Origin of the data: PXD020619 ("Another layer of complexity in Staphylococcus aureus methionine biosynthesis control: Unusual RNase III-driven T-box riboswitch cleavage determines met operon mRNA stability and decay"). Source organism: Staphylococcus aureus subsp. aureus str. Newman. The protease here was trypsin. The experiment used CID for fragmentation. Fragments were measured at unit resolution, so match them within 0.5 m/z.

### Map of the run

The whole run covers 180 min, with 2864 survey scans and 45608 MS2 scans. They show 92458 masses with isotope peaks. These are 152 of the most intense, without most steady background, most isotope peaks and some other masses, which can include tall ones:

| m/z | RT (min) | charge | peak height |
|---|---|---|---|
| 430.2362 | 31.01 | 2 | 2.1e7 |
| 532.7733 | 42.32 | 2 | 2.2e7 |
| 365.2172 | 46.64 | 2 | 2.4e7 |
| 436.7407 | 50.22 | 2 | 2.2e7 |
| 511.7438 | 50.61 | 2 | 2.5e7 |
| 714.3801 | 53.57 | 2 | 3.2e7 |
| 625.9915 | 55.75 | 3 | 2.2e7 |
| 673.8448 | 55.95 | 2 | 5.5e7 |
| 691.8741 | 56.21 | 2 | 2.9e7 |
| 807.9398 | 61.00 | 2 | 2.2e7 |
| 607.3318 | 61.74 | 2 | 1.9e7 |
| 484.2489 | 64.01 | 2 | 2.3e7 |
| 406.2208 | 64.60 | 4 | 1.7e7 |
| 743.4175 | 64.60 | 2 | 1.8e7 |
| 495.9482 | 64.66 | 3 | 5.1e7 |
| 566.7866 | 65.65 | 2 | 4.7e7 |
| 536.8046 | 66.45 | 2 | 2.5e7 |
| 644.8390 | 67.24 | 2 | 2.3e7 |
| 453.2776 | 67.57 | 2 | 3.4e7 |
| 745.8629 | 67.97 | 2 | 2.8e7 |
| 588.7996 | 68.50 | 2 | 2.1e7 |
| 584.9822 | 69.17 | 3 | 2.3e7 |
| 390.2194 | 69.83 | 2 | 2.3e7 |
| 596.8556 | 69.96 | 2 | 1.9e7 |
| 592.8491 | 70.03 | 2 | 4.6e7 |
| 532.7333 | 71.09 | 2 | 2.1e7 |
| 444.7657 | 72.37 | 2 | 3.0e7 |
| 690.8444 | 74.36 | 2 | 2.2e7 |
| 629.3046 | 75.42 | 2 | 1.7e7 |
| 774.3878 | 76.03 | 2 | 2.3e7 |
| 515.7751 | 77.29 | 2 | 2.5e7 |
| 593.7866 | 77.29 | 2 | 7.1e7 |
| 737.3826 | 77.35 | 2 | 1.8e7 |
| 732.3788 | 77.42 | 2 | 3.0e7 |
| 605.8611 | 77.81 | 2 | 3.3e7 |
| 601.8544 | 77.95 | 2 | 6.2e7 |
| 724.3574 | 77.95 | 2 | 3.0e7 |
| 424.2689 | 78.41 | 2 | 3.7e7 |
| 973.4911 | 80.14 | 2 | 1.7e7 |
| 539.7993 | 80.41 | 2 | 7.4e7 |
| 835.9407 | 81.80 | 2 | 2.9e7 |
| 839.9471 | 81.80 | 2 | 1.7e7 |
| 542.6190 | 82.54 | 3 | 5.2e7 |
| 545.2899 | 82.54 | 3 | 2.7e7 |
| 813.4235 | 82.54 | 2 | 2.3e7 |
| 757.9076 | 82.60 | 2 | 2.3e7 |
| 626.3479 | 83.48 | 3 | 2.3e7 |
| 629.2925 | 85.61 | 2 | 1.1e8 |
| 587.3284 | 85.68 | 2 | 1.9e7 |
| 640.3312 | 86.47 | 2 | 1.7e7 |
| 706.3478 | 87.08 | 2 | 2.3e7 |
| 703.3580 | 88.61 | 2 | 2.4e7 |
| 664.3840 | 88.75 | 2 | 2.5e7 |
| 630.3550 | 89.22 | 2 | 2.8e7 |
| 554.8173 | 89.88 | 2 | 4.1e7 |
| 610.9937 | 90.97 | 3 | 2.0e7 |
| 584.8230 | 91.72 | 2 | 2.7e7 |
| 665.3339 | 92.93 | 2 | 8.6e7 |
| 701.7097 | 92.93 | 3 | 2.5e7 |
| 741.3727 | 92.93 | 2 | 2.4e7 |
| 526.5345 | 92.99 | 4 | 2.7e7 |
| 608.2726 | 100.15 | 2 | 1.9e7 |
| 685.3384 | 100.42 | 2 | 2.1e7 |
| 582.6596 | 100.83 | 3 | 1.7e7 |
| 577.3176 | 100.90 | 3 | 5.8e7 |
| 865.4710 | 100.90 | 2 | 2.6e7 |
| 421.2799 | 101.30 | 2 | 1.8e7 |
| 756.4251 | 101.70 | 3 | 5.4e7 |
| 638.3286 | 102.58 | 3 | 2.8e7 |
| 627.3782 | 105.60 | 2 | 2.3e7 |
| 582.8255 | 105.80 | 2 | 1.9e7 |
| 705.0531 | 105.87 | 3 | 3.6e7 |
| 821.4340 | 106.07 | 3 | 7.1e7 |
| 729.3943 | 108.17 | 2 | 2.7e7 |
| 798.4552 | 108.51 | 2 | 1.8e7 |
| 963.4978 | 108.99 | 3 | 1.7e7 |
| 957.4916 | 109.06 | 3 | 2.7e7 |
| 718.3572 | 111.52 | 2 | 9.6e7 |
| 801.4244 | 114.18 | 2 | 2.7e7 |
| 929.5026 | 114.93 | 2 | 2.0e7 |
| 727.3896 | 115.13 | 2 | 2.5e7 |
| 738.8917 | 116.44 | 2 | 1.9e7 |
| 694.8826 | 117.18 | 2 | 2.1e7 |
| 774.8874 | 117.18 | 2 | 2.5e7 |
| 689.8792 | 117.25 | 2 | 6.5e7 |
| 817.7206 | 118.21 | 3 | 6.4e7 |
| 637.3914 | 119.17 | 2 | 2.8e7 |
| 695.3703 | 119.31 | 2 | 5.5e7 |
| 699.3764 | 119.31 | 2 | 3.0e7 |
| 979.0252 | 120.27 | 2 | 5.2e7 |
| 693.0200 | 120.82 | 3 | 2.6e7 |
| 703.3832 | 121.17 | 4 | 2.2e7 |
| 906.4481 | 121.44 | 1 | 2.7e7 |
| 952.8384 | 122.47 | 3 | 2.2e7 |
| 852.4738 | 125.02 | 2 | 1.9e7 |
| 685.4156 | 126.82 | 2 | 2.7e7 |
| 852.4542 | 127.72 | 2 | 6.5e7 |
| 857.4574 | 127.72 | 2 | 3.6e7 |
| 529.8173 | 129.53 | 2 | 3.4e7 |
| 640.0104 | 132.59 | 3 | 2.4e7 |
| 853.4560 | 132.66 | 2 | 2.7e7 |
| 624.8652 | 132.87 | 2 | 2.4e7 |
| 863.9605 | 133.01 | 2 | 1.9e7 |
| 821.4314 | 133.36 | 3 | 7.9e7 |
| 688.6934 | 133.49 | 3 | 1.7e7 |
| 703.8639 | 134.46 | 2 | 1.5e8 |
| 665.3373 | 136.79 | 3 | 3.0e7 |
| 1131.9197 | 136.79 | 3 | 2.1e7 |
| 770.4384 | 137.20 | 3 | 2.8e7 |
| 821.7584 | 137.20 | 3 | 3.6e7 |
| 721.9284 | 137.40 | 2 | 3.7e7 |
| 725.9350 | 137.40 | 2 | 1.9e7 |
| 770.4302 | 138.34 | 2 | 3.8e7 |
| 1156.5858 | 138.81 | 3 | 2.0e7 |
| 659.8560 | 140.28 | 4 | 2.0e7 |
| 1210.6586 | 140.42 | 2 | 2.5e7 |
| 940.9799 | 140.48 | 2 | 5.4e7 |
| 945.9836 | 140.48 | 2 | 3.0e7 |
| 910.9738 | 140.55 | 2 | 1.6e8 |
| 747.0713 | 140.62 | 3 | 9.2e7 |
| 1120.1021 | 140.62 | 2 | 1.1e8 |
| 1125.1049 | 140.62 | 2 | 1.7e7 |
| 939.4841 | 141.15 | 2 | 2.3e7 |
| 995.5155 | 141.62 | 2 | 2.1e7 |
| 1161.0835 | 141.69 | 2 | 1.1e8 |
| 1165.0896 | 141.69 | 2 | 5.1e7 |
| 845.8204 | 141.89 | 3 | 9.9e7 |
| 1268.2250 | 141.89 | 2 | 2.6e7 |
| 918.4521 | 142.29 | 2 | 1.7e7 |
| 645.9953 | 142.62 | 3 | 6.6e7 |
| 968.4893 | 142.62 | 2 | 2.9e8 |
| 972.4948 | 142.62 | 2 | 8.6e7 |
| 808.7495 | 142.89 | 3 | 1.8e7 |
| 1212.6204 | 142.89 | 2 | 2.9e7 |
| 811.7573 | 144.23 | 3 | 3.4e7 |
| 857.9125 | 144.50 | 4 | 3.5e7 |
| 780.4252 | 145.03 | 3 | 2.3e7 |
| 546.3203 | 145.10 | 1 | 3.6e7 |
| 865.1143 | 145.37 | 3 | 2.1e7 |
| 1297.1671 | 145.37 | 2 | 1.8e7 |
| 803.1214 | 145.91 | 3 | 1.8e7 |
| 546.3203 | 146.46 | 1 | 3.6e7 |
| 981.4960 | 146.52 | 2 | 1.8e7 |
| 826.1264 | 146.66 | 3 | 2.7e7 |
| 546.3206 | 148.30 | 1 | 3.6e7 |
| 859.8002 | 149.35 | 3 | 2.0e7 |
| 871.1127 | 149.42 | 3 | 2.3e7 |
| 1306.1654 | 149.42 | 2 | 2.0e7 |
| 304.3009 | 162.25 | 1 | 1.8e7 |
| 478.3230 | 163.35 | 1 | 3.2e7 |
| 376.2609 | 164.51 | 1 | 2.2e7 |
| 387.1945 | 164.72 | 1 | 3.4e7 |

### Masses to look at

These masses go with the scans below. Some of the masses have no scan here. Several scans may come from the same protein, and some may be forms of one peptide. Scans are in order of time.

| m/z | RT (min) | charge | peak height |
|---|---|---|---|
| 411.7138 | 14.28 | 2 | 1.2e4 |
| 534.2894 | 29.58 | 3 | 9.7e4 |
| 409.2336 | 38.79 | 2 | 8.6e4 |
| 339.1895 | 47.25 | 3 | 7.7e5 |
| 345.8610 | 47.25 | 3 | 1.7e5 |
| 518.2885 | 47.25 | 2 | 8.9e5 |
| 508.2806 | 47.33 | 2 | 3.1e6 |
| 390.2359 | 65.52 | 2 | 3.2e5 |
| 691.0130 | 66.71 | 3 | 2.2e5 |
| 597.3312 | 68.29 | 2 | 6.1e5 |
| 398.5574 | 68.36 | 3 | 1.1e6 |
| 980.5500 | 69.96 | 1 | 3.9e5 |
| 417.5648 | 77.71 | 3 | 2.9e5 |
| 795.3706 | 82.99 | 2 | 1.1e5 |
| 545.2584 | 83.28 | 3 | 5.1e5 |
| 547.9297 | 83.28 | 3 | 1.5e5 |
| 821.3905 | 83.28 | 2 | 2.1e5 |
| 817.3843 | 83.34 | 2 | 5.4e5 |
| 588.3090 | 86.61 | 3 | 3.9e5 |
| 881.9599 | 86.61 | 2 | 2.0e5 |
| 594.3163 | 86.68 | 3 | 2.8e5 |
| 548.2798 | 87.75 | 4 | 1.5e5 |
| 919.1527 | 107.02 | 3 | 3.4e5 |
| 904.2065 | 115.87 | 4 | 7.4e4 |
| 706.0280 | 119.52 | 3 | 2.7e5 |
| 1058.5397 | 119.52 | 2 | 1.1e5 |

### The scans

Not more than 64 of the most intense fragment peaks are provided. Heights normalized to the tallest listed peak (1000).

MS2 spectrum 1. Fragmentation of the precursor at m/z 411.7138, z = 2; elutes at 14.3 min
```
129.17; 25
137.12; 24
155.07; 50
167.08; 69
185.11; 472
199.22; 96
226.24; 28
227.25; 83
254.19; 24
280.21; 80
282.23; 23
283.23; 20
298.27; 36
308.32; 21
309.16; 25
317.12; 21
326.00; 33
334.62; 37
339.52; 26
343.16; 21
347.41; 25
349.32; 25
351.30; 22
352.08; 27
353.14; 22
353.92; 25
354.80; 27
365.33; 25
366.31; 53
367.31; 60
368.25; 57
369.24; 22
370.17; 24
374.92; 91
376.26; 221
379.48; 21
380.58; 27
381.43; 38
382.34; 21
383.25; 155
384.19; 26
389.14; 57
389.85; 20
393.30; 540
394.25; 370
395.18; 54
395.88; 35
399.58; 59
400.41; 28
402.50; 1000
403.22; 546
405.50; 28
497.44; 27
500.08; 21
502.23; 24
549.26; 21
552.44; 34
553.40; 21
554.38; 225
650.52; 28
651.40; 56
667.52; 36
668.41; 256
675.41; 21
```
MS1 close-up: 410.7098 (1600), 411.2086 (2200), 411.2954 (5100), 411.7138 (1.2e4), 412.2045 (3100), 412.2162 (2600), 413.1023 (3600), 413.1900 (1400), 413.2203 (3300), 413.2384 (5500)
Matched peaks:
254.19 → y2 +VK[Label:13C(6)15N(2)]
368.25 → y3 +N
554.38 → y5 +GE
668.41 → y6 +N
383.25 → y7²⁺ +P
309.16 → b4-NH3
402.50 → parent-H2O²⁺
First choice: GPNGENVK[Label:13C(6)15N(2)]
Reliability: very strong
Protein: Conserved virulence factor B (cvfB, Q99U93)

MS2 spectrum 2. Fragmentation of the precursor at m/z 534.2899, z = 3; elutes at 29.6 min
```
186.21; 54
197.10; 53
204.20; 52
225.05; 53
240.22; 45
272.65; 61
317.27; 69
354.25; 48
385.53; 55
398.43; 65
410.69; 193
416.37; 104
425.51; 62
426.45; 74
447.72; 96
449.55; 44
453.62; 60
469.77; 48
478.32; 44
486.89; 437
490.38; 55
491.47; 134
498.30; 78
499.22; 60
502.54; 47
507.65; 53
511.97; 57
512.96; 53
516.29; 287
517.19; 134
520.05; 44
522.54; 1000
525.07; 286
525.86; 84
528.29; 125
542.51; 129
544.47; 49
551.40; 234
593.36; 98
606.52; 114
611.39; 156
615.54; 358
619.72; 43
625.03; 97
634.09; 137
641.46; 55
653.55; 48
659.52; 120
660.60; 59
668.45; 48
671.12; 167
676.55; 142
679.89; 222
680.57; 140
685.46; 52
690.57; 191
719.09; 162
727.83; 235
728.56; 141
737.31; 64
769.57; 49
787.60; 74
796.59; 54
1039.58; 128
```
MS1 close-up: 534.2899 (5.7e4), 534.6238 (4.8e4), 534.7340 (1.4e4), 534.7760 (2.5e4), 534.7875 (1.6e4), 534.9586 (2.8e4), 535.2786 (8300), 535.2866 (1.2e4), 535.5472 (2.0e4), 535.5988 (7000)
Matched peaks:
204.20 → y2 +GK
317.27 → y3 +I
416.37 → y4 +V
544.47 → y5 +K
659.52 → y6 +D
787.60 → y7 +Q
486.89 → y9²⁺ +GQ
551.40 → y10²⁺ +E
615.54 → y11²⁺ +K
410.69 → y11³⁺
679.89 → y12²⁺ +E
491.47 → y13³⁺ +L
593.36 → b10²⁺
186.21 → y2-H2O
641.46 → y6-H2O
542.51 → y10-H2O²⁺
606.52 → y11-H2O²⁺
225.05 → b2-H2O
354.25 → b3-H2O
611.39 → b5-H2O
634.09 → b11-H2O²⁺
690.57 → b12-H2O²⁺
719.09 → b13-H2O²⁺
528.29 → parent-H2O³⁺
660.60 → y6 M+1
First choice: ELEKEGQQDKVIGK
Reliability: very strong
Protein: Uncharacterized protein (NWMN_1527, A0A0H3K8J1)

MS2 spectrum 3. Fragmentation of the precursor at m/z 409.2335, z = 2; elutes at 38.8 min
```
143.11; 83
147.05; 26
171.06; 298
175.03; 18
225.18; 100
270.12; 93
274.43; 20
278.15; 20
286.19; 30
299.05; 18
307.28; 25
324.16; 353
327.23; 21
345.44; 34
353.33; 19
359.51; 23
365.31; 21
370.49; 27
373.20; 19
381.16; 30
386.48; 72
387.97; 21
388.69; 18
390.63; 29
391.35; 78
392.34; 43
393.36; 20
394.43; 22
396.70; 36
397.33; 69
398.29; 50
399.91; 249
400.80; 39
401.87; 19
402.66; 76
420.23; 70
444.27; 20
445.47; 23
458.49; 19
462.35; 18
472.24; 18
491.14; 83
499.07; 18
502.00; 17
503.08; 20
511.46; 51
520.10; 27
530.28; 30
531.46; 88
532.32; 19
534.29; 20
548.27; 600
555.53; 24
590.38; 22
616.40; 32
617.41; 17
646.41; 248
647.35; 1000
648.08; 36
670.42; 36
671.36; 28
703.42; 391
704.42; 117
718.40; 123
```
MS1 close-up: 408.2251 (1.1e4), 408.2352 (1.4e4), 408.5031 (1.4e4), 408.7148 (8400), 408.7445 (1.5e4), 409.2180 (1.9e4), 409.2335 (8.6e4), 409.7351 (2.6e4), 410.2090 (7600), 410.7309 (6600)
Matched peaks:
147.05 → y1 +K
307.28 → y2 +C[Carbamidomethyl]
420.23 → y3 +L
491.14 → y4 +A
548.27 → y5 +G
647.35 → y6 +V
324.16 → y6²⁺
718.40 → y7 +A
171.06 → b2 +VA
270.12 → b3 +V
327.23 → b4 +G
398.29 → b5 +A
511.46 → b6 +L
671.36 → b7 +C[Carbamidomethyl]
530.28 → y5-H2O
143.11 → a2
First choice: VAVGALC[Carbamidomethyl]K
Reliability: very strong
Protein: Chorismate synthase (aroC, A6QH17)

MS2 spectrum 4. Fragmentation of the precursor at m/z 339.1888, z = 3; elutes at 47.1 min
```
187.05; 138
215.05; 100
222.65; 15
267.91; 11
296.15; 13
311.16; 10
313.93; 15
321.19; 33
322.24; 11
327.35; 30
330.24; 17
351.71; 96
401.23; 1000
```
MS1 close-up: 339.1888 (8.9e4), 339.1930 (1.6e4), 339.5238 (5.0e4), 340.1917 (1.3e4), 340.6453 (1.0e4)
Matched peaks:
351.71 → y5²⁺
401.23 → y6²⁺ +V
215.05 → b2 +DV
187.05 → a2
First choice: DVVEEIRR
Reliability: strong
Protein: Uncharacterized protein (NWMN_1820, A0A0H3KHI4)

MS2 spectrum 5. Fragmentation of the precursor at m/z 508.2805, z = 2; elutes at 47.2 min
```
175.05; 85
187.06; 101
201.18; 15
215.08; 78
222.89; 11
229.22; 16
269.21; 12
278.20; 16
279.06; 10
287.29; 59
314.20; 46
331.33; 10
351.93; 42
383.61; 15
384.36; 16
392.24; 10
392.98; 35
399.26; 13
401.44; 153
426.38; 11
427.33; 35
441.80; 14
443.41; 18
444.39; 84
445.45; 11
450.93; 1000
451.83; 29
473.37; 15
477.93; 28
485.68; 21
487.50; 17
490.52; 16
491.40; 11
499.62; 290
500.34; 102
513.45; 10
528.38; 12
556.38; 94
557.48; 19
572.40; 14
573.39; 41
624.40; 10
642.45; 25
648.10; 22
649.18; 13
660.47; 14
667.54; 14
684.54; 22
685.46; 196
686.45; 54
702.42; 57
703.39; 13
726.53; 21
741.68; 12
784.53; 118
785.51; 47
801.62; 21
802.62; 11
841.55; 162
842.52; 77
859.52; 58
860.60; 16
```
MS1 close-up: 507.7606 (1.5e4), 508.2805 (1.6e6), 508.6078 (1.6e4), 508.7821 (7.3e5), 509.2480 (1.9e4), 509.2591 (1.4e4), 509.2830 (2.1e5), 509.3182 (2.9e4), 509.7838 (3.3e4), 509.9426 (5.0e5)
The same neutral mass as scan 4, at another charge and at about the same time. The peaks in common include that scan's b2, y5²⁺ and y6²⁺.
Matched peaks:
175.05 → y1 +R
444.39 → y3 +IR
573.39 → y4 +E
287.29 → y4²⁺
702.42 → y5 +E
351.93 → y5²⁺
801.62 → y6 +V
401.44 → y6²⁺
450.93 → y7²⁺ +V
215.08 → b2 +DV
685.46 → b6
841.55 → b7 +R
427.33 → y3-NH3
556.38 → y4-NH3
684.54 → y5-H2O
784.53 → y6-NH3
187.06 → a2
499.62 → parent-H2O²⁺
445.45 → y3 M+1
557.48 → y4-NH3 M+1
686.45 → b6 M+1
703.39 → y5 M+1
785.51 → y6-NH3 M+1
802.62 → y6 M+1
842.52 → b7 M+1
First choice: DVVEEIRR
Reliability: very strong
Protein: Uncharacterized protein (NWMN_1820, A0A0H3KHI4)

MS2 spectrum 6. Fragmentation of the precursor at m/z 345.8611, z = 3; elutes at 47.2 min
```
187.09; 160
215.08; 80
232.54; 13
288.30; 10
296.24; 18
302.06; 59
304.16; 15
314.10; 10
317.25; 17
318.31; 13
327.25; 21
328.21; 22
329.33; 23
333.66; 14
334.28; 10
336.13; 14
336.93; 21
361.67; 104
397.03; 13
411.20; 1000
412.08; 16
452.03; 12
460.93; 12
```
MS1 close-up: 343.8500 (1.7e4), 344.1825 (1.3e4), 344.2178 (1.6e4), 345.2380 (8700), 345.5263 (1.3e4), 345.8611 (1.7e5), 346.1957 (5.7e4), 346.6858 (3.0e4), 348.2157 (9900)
Against scan 5, the neutral mass is about 20.02 Da heavier. The peaks in common include that scan's b2. Shifted by that mass, divided by the ion's charge: scan 5's y5²⁺ to 361.67, y6²⁺ to 411.20.
Matched peaks:
361.67 → y5²⁺
411.20 → y6²⁺ +V
215.08 → b2 +DV
187.09 → a2
First choice: DVVEEIR[Label:13C(6)15N(4)]R[Label:13C(6)15N(4)]
Reliability: very strong
Protein: Uncharacterized protein (NWMN_1820, A0A0H3KHI4)

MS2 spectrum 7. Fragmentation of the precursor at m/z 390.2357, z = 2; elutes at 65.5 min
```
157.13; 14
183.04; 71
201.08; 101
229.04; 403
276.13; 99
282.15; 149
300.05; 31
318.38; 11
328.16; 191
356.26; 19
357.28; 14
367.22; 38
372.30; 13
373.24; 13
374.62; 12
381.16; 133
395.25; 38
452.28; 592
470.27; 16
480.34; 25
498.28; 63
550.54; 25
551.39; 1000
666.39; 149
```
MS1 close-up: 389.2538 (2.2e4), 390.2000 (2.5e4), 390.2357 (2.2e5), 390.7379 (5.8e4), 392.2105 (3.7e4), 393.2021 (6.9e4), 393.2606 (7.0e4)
Matched peaks:
282.15 → y2 +PR[Label:13C(6)15N(4)]
395.25 → y3 +L
452.28 → y4 +G
551.39 → y5 +V
276.13 → y5²⁺
666.39 → y6 +D
229.04 → b2 +ID
328.16 → b3 +V
498.28 → b5 +GL
367.22 → b4-H2O
480.34 → b5-H2O
201.08 → a2
300.05 → a3
381.16 → parent-H2O²⁺
First choice: IDVGLPR[Label:13C(6)15N(4)]
Reliability: very strong
Protein: Conserved virulence factor B (cvfB, Q99U93)

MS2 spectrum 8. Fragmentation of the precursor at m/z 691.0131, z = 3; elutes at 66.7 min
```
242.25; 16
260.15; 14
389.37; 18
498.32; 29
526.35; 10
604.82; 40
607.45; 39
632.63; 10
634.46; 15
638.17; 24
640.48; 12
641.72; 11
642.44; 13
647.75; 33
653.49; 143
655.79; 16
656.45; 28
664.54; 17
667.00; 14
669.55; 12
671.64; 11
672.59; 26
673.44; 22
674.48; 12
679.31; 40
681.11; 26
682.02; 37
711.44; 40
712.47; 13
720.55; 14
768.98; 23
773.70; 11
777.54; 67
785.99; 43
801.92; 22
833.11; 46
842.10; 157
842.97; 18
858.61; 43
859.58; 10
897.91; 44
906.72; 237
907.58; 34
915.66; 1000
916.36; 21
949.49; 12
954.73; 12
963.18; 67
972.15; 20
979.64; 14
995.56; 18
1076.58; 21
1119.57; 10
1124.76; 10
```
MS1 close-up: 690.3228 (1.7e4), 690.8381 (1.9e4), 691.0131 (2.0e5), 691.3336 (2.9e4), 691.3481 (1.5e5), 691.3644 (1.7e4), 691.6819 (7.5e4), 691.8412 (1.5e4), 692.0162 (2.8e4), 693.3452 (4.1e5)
Matched peaks:
711.44 → y6
858.61 → y7 +F
498.32 → y8²⁺ +H
777.54 → y13²⁺
915.66 → y15²⁺ +FE
653.49 → y16³⁺ +K
1076.58 → b9
607.45 → b10²⁺ +H
681.11 → b11²⁺ +F
963.18 → b16²⁺
842.10 → y14²⁺ or b14²⁺
906.72 → b15²⁺ or y15-H2O²⁺
712.47 → y6 M+1
859.58 → y7 M+1
First choice: LKFENESVEHFANHEIK
Reliability: weak
Runners-up: LKFENESVEHFANHELK (weak)
Leucine and isoleucine cannot be told apart here.
Protein: Aminopeptidase PepS (pepS, A0A0H3K9D2)

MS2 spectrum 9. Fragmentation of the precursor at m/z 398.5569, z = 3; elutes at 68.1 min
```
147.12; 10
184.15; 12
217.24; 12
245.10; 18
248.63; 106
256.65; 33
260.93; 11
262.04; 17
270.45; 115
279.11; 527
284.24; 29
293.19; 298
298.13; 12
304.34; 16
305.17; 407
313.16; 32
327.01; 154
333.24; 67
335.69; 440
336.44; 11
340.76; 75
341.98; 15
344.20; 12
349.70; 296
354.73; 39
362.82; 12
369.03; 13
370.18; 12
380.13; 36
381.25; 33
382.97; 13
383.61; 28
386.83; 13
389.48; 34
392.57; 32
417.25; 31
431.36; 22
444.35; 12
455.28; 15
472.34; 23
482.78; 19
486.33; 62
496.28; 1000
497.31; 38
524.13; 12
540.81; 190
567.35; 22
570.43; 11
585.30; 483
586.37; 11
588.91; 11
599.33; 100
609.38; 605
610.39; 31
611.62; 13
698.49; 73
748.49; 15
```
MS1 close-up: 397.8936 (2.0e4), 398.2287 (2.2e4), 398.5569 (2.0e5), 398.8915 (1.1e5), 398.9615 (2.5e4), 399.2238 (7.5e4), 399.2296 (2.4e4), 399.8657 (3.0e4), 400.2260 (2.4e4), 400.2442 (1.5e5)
Matched peaks:
333.24 → y2 +WK
496.28 → y3 +Y
248.63 → y3²⁺
609.38 → y4 +L
305.17 → y4²⁺
354.73 → y5²⁺ +V
540.81 → y8²⁺ +KDE
486.33 → b4
585.30 → b5 +V
293.19 → b5²⁺
698.49 → b6 +L
349.70 → b6²⁺
431.36 → b7²⁺ +Y
567.35 → b5-H2O
284.24 → b5-H2O²⁺
340.76 → b6-H2O²⁺
497.31 → y3 M+1
586.37 → b5 M+1
610.39 → y4 M+1
First choice: IKDEVLYWK
Reliability: very strong
Protein: Uncharacterized protein (NWMN_1820, A0A0H3KHI4)

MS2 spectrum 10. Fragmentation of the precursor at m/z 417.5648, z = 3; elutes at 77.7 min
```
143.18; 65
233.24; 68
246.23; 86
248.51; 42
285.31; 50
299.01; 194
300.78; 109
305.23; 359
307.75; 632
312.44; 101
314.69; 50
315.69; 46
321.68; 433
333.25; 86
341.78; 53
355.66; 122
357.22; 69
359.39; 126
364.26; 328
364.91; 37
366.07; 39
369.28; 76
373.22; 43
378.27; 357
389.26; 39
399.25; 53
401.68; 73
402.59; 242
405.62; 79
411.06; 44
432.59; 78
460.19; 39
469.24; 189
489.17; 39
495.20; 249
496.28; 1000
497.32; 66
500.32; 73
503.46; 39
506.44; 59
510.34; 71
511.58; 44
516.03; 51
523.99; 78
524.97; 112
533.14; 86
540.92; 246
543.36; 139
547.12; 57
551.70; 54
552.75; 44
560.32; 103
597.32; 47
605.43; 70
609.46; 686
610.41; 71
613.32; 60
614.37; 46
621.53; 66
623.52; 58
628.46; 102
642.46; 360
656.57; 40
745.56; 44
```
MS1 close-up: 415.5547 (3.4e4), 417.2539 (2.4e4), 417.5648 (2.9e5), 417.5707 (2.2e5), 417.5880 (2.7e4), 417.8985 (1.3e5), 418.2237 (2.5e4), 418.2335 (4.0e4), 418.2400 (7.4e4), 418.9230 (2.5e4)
Relative to scan 9, the neutral mass is about 57.02 Da heavier. Recurring here: that scan's y2, y3, y4, y4²⁺ and y8²⁺. Shifted by that mass, divided by the ion's charge: that scan's b4 to 543.36, b5 to 642.46, b5²⁺ to 321.68, b6²⁺ to 378.27.
Matched peaks:
333.25 → y2 +WK
496.28 → y3 +Y
609.46 → y4 +L
305.23 → y4²⁺
540.92 → y8²⁺
543.36 → b4
642.46 → b5 +V
321.68 → b5²⁺
378.27 → b6²⁺ +L
143.18 → a1
497.32 → y3 M+1
610.41 → y4 M+1
First choice: [Carbamidomethyl]-IKDEVLYWK
Reliability: moderate
Protein: Uncharacterized protein (NWMN_1820, A0A0H3KHI4), if the peptide is right

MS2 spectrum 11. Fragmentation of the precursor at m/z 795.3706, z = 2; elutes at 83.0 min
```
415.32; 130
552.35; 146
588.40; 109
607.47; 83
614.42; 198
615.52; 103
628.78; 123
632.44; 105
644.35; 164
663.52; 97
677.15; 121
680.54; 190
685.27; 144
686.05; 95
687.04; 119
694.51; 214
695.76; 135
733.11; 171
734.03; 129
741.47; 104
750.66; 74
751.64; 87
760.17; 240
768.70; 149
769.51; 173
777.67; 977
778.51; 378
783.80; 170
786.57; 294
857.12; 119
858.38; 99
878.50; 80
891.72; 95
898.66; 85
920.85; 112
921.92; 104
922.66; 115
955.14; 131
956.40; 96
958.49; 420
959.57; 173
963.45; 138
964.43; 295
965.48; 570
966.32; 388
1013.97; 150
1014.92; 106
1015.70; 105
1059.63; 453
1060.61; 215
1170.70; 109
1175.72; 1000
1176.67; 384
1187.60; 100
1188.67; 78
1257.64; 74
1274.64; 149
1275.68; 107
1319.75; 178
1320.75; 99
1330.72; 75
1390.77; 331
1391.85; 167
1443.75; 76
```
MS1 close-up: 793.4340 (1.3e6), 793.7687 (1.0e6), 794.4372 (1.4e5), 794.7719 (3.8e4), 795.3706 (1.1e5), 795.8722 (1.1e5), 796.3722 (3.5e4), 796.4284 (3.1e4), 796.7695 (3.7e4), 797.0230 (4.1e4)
Matched peaks:
552.35 → y4
680.54 → y5 +Q
958.49 → y7 +YD
1059.63 → y8 +T
1187.60 → y9 +Q
1274.64 → y10 +S
694.51 → y11²⁺ +L
632.44 → b6
1330.72 → b11
1443.75 → b12 +I
1170.70 → y9-NH3
1257.64 → y10-NH3
614.42 → b6-H2O
786.57 → parent-H2O²⁺
615.52 → b6-H2O M+1
959.57 → y7 M+1
1060.61 → y8 M+1
1188.67 → y9 M+1
1275.68 → y10 M+1
First choice: SDLSQTYDQYEIK
Reliability: very strong
Protein: Acriflavin resistance protein (NWMN_2162, A0A0H3K9Y3)

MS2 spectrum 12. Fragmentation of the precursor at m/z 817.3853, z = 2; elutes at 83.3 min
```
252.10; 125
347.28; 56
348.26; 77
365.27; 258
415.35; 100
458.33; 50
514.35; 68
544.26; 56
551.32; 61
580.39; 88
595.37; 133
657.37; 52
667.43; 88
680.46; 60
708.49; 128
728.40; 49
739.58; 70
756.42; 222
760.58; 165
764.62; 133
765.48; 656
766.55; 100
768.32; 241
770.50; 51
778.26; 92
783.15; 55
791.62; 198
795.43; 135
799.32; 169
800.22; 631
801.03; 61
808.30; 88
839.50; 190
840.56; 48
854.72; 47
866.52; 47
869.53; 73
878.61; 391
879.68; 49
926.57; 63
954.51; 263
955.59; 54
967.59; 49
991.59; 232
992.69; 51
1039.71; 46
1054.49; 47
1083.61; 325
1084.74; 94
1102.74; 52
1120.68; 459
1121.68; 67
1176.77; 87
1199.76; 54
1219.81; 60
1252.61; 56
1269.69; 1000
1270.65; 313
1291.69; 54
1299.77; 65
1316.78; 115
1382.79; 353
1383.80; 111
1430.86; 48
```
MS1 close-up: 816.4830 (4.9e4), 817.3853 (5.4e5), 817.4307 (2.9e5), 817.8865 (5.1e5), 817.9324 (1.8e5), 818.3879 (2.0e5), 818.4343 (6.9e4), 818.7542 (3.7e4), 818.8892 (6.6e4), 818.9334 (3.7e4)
Matched peaks:
580.39 → y5
667.43 → y6 +S
768.32 → y7 +T
839.50 → y8 +A
954.51 → y9 +D
1083.61 → y10 +E
1269.69 → y11 +W
1382.79 → y12 +I
760.58 → y13²⁺ +H
252.10 → b2 +NH
365.27 → b3 +I
551.32 → b4 +W
680.46 → b5 +E
795.43 → b6 +D
866.52 → b7 +A
967.59 → b8 +T
1054.49 → b9 +S
1316.78 → b11 +YV
1252.61 → y11-NH3
347.28 → b3-H2O
348.26 → b3-NH3
778.26 → b6-NH3
1299.77 → b11-NH3
808.30 → parent-H2O²⁺
840.56 → y8 M+1
955.59 → y9 M+1
1084.74 → y10 M+1
1270.65 → y11 M+1
1383.80 → y12 M+1
First choice: NHIWEDATSYVNGK
Reliability: very strong
Protein: Aminopeptidase PepS (pepS, A0A0H3K9D2)

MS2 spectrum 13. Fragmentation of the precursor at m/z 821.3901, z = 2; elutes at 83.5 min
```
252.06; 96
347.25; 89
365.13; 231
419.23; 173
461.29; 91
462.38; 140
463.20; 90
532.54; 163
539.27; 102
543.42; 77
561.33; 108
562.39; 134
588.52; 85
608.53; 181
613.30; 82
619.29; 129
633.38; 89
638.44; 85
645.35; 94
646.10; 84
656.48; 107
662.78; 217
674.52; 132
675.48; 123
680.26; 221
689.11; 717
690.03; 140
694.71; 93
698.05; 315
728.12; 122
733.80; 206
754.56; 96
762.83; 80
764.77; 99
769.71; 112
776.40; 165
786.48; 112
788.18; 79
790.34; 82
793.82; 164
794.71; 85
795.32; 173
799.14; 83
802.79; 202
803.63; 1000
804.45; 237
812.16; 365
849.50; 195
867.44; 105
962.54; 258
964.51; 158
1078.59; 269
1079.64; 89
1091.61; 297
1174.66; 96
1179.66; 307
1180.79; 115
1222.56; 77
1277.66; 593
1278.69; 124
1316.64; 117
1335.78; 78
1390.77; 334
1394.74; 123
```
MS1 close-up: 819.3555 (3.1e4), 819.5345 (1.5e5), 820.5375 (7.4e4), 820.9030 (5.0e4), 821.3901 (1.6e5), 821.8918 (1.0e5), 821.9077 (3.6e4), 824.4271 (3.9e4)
Relative to scan 12, this peptide measures about 8.01 Da heavier. Recurring here: that scan's b2, b3, b5, b6 and b11. Moved by the same mass: that scan's y5 to 588.52, y7 to 776.40, y9 to 962.54, y10 to 1091.61, y11 to 1277.66.
Matched peaks:
588.52 → y5
776.40 → y7 +TS
962.54 → y9 +DA
1091.61 → y10 +E
1277.66 → y11 +W
1390.77 → y12 +I
252.06 → b2 +NH
365.13 → b3 +I
680.26 → b5 +WE
795.32 → b6 +D
1316.64 → b11
347.25 → b3-H2O
849.50 → b7-NH3
812.16 → parent-H2O²⁺
1278.69 → y11 M+1
First choice: NHIWEDATSYVNGK[Label:13C(6)15N(2)]
Reliability: very strong
Protein: Aminopeptidase PepS (pepS, A0A0H3K9D2)

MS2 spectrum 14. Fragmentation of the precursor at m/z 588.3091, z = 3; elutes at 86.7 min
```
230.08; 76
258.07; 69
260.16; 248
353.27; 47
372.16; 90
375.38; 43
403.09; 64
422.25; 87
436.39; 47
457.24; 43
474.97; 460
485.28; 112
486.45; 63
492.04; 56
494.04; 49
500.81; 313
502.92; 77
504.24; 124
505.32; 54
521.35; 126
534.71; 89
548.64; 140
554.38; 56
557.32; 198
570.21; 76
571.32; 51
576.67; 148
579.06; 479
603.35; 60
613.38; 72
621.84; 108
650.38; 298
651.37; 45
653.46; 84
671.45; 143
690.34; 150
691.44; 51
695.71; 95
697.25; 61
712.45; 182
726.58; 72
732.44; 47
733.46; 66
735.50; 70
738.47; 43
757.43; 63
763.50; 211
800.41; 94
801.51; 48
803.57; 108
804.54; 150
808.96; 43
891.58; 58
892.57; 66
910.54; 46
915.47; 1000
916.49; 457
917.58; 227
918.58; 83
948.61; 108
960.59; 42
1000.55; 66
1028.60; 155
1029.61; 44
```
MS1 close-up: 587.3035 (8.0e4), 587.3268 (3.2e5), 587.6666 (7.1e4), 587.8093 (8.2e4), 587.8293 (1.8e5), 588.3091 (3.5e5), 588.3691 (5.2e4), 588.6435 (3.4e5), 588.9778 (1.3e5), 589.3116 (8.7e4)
Matched peaks:
422.25 → y4
521.35 → y5 +V
650.38 → y6 +E
763.50 → y7 +L
892.57 → y8 +E
757.43 → b6
436.39 → b7²⁺ +N
1000.55 → b8 +E
500.81 → b8²⁺
557.32 → b9²⁺ +L
621.84 → b10²⁺ +E
671.45 → b11²⁺ +V
735.50 → b13²⁺ +GA
504.24 → y9²⁺ or y5-NH3
651.37 → y6 M+1
First choice: FRPINENELEVGAFK
Reliability: very strong
Protein: Uncharacterized protein (NWMN_0685, A0A0H3K7J3)

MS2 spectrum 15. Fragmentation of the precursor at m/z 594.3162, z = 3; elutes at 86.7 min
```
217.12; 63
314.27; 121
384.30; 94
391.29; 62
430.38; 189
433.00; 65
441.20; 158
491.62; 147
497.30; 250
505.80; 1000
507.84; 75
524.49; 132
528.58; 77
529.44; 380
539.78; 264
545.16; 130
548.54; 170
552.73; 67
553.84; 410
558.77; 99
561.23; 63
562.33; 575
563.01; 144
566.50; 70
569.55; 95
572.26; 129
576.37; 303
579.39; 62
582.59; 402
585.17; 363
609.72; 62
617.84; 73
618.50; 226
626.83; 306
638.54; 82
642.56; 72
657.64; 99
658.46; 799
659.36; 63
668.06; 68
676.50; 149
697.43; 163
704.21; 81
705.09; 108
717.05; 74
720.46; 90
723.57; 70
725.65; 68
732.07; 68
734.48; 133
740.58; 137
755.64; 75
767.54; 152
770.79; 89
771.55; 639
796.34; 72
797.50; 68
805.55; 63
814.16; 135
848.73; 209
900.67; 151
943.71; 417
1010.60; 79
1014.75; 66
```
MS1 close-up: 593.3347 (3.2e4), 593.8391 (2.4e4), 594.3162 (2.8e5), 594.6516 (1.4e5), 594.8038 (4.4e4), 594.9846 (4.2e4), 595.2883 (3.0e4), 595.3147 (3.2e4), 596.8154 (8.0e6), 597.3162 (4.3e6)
Matched peaks:
430.38 → y4
529.44 → y5 +V
658.46 → y6 +E
771.55 → y7 +L
900.67 → y8 +E
1014.75 → y9 +N
507.84 → y9²⁺
572.26 → y10²⁺ +E
734.48 → y13²⁺ +PIN
314.27 → b2 +FR[Label:13C(6)15N(4)]
524.49 → b4 +PI
638.54 → b5 +N
767.54 → b6 +E
384.30 → b6²⁺
441.20 → b7²⁺ +N
1010.60 → b8 +E
505.80 → b8²⁺
562.33 → b9²⁺ +L
626.83 → b10²⁺ +E
676.50 → b11²⁺ +V
705.09 → b12²⁺ +G
740.58 → b13²⁺ +A
814.16 → b14²⁺ +F
725.65 → y13-H2O²⁺
659.36 → y6 M+1
First choice: FR[Label:13C(6)15N(4)]PINENELEVGAFK[Label:13C(6)15N(2)]
Reliability: very strong
Protein: Uncharacterized protein (NWMN_0685, A0A0H3K7J3)

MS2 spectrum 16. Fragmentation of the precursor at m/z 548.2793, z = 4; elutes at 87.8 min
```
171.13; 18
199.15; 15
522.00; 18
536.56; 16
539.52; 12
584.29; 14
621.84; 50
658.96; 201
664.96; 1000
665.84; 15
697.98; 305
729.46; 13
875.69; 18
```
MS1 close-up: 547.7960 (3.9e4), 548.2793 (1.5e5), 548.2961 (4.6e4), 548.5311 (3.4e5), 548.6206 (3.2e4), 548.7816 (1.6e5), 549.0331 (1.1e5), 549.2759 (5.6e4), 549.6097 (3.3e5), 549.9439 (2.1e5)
Matched peaks:
621.84 → y16³⁺
664.96 → y17³⁺ +E
199.15 → b2 +VV
658.96 → y17-H2O³⁺
697.98 → y11²⁺ or y18³⁺
First choice: VVEIGGIKDKDFYDSETFK
Reliability: weak
Protein: Chorismate synthase (aroC, A6QH17), if the peptide is right

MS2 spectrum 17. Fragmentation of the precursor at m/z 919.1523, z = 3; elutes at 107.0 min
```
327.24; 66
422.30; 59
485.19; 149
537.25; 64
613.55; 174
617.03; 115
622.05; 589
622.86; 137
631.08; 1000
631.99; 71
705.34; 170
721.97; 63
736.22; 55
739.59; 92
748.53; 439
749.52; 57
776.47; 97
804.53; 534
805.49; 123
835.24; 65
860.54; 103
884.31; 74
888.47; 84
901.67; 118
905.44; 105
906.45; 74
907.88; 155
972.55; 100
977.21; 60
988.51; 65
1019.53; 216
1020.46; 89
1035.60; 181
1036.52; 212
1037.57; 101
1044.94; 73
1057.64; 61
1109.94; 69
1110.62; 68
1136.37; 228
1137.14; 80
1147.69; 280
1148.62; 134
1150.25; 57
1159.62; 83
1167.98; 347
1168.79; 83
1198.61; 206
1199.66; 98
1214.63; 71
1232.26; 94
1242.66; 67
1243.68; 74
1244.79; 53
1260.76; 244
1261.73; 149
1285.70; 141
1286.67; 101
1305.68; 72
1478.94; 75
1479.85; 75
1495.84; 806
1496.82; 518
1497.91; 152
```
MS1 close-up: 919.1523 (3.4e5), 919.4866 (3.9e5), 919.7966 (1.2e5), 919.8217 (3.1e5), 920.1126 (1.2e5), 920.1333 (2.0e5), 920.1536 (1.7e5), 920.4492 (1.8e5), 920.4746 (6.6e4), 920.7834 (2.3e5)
Matched peaks:
422.30 → y3 +QFK
537.25 → y4 +D
1035.60 → y9
1198.61 → y10 +Y
1285.70 → y11 +S
1495.84 → y13 +PL
748.53 → y13²⁺
1136.37 → y20²⁺
705.34 → b6
804.53 → b7 +V
905.44 → b8 +T
1019.53 → b9 +N
1147.69 → b10 +K
1260.76 → b11 +L
631.08 → b11²⁺
736.22 → b13²⁺ +PL
1167.98 → b21²⁺
739.59 → y13-H2O²⁺
888.47 → b8-NH3
622.05 → b11-H2O²⁺
776.47 → a7
485.19 → b4 or b13-H2O³⁺
805.49 → b7 M+1
906.45 → b8 M+1
1020.46 → b9 M+1
1148.62 → b10 M+1
1199.66 → y10 M+1
1261.73 → b11 M+1
1286.67 → y11 M+1
1496.82 → y13 M+1
First choice: NRVDGYVTNKLPLSYNGTIIDQFK
Reliability: very strong
Protein: Aminopeptidase PepS (pepS, A0A0H3K9D2)

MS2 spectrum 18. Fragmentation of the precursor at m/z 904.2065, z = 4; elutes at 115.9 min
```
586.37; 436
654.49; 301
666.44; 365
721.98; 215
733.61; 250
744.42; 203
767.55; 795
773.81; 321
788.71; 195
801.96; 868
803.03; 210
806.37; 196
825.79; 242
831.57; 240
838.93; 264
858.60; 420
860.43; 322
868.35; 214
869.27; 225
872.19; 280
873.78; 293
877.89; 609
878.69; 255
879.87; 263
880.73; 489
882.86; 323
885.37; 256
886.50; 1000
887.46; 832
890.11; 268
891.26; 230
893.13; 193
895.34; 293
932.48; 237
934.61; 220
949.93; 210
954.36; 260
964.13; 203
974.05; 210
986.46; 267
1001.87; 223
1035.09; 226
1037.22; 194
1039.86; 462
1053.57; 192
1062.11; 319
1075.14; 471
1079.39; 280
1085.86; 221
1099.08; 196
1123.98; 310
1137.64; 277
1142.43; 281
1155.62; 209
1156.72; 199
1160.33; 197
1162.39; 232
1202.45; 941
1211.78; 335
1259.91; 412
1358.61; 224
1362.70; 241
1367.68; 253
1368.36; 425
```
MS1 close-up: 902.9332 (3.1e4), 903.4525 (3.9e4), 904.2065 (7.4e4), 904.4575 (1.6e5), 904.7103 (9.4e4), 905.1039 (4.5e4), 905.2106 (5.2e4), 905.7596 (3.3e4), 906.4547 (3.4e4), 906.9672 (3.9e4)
Matched peaks:
744.42 → y6
666.44 → y11²⁺
831.57 → y14²⁺ +DSQ
974.05 → y17²⁺ +DGI
1039.86 → y18²⁺ +M
1202.45 → y21²⁺ +PDL
801.96 → y21³⁺
1259.91 → y22²⁺ +D
1367.68 → y24²⁺ +SE
654.49 → b7
767.55 → b8 +L
880.73 → b9 +I
1211.78 → b12 +SED
1142.43 → b22²⁺
1085.86 → b30³⁺
1123.98 → b31³⁺ +N
First choice: RGAANLALISEDPDLMDGIDSQKLQAFQQQNAR
Reliability: strong
Protein: Aminopeptidase PepS (pepS, A0A0H3K9D2)

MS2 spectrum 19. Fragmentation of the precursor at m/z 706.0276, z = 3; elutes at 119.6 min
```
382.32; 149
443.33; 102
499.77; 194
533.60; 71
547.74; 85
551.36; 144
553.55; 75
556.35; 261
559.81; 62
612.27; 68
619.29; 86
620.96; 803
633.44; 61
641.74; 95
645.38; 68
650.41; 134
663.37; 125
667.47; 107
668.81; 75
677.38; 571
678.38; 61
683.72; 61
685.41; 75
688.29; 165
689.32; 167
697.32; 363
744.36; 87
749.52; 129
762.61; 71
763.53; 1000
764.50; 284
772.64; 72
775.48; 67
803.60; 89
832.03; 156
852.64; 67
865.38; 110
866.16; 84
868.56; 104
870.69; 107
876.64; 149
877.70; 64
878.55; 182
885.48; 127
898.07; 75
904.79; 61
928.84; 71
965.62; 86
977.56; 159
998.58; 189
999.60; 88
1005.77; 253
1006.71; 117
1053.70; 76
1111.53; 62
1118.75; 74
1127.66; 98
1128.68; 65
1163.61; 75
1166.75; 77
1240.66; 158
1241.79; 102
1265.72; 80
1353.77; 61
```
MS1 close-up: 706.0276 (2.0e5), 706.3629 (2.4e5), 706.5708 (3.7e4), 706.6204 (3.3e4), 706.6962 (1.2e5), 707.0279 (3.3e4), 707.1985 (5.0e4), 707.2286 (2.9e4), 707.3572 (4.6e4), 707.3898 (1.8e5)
Matched peaks:
553.55 → y5
763.53 → y7 +PI
876.64 → y8 +I
1005.77 → y9 +E
1118.75 → y10 +I
559.81 → y10²⁺
885.48 → b7
443.33 → b7²⁺
998.58 → b8 +L
499.77 → b8²⁺
1111.53 → b9 +I
556.35 → b9²⁺
1240.66 → b10 +E
620.96 → b10²⁺
1353.77 → b11 +I
677.38 → b11²⁺
832.03 → b14²⁺ +PIV
382.32 → y7²⁺ or b3-H2O
764.50 → y7 M+1
877.70 → y8 M+1
999.60 → b8 M+1
1006.71 → y9 M+1
1241.79 → b10 M+1
First choice: HDFNQQDLIEIPIVYGSK
Reliability: strong
Protein: Uncharacterized protein (NWMN_0685, A0A0H3K7J3)

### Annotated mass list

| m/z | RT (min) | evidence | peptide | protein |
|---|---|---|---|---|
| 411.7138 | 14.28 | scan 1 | GPNGENVK[Label:13C(6)15N(2)] | cvfB |
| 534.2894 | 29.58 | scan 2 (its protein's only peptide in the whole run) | ELEKEGQQDKVIGK | Uncharacterized protein (A0A0H3K8J1) (rests on one peptide) |
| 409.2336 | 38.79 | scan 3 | VAVGALC[Carbamidomethyl]K | aroC |
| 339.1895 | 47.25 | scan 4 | DVVEEIRR | Uncharacterized protein (A0A0H3KHI4) |
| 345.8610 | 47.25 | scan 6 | DVVEEIR[Label:13C(6)15N(4)]R[Label:13C(6)15N(4)] | Uncharacterized protein (A0A0H3KHI4) |
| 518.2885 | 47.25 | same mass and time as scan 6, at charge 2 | DVVEEIR[Label:13C(6)15N(4)]R[Label:13C(6)15N(4)] | Uncharacterized protein (A0A0H3KHI4) |
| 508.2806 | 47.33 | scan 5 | DVVEEIRR | Uncharacterized protein (A0A0H3KHI4) |
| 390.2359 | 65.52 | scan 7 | IDVGLPR[Label:13C(6)15N(4)] | cvfB |
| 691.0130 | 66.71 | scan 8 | LKFENESVEHFANHEIK (I or L uncertain) | pepS |
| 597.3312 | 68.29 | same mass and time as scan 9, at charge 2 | IKDEVLYWK | Uncharacterized protein (A0A0H3KHI4) |
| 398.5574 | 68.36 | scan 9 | IKDEVLYWK | Uncharacterized protein (A0A0H3KHI4) |
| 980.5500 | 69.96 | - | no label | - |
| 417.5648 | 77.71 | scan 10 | [Carbamidomethyl]-IKDEVLYWK (uncertain) | Uncharacterized protein (A0A0H3KHI4), if the peptide is right |
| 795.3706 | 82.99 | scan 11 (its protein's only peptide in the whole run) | SDLSQTYDQYEIK | Acriflavin resistance protein (A0A0H3K9Y3) (rests on one peptide) |
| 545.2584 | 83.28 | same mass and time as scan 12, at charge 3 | NHIWEDATSYVNGK | pepS |
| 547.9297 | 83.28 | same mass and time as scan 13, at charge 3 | NHIWEDATSYVNGK[Label:13C(6)15N(2)] | pepS |
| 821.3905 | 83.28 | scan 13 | NHIWEDATSYVNGK[Label:13C(6)15N(2)] | pepS |
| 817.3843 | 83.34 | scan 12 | NHIWEDATSYVNGK | pepS |
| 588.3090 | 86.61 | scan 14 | FRPINENELEVGAFK | Uncharacterized protein (A0A0H3K7J3) |
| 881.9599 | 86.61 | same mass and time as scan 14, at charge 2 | FRPINENELEVGAFK | Uncharacterized protein (A0A0H3K7J3) |
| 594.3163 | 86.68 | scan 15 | FR[Label:13C(6)15N(4)]PINENELEVGAFK[Label:13C(6)15N(2)] | Uncharacterized protein (A0A0H3K7J3) |
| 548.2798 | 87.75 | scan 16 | VVEIGGIKDKDFYDSETFK (uncertain) | aroC, if the peptide is right |
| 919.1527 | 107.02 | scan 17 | NRVDGYVTNKLPLSYNGTIIDQFK | pepS |
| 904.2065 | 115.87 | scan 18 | RGAANLALISEDPDLMDGIDSQKLQAFQQQNAR | pepS |
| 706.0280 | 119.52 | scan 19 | HDFNQQDLIEIPIVYGSK | Uncharacterized protein (A0A0H3K7J3) |
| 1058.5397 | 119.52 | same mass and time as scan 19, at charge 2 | HDFNQQDLIEIPIVYGSK | Uncharacterized protein (A0A0H3K7J3) |

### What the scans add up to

- Scans 1 and 7: 2 peptides of Conserved virulence factor B (cvfB, Q99U93). These scans cover residues 28-35 and 94-100 of its 300 residues.
- Scans 4, 5, 6 and 9: 2 peptides of Uncharacterized protein (NWMN_1820, A0A0H3KHI4). These scans cover residues 52-68 of its 91 residues. Scan 10 may belong here too.
- Scans 8, 12, 13, 17 and 18: 4 peptides of Aminopeptidase PepS (pepS, A0A0H3K9D2). These scans cover residues 70-86, 99-131, 231-244 and 264-287 of its 418 residues.
- Scans 14, 15 and 19: 2 peptides of Uncharacterized protein (NWMN_0685, A0A0H3K7J3). These scans cover residues 87-104 and 217-231 of its 236 residues.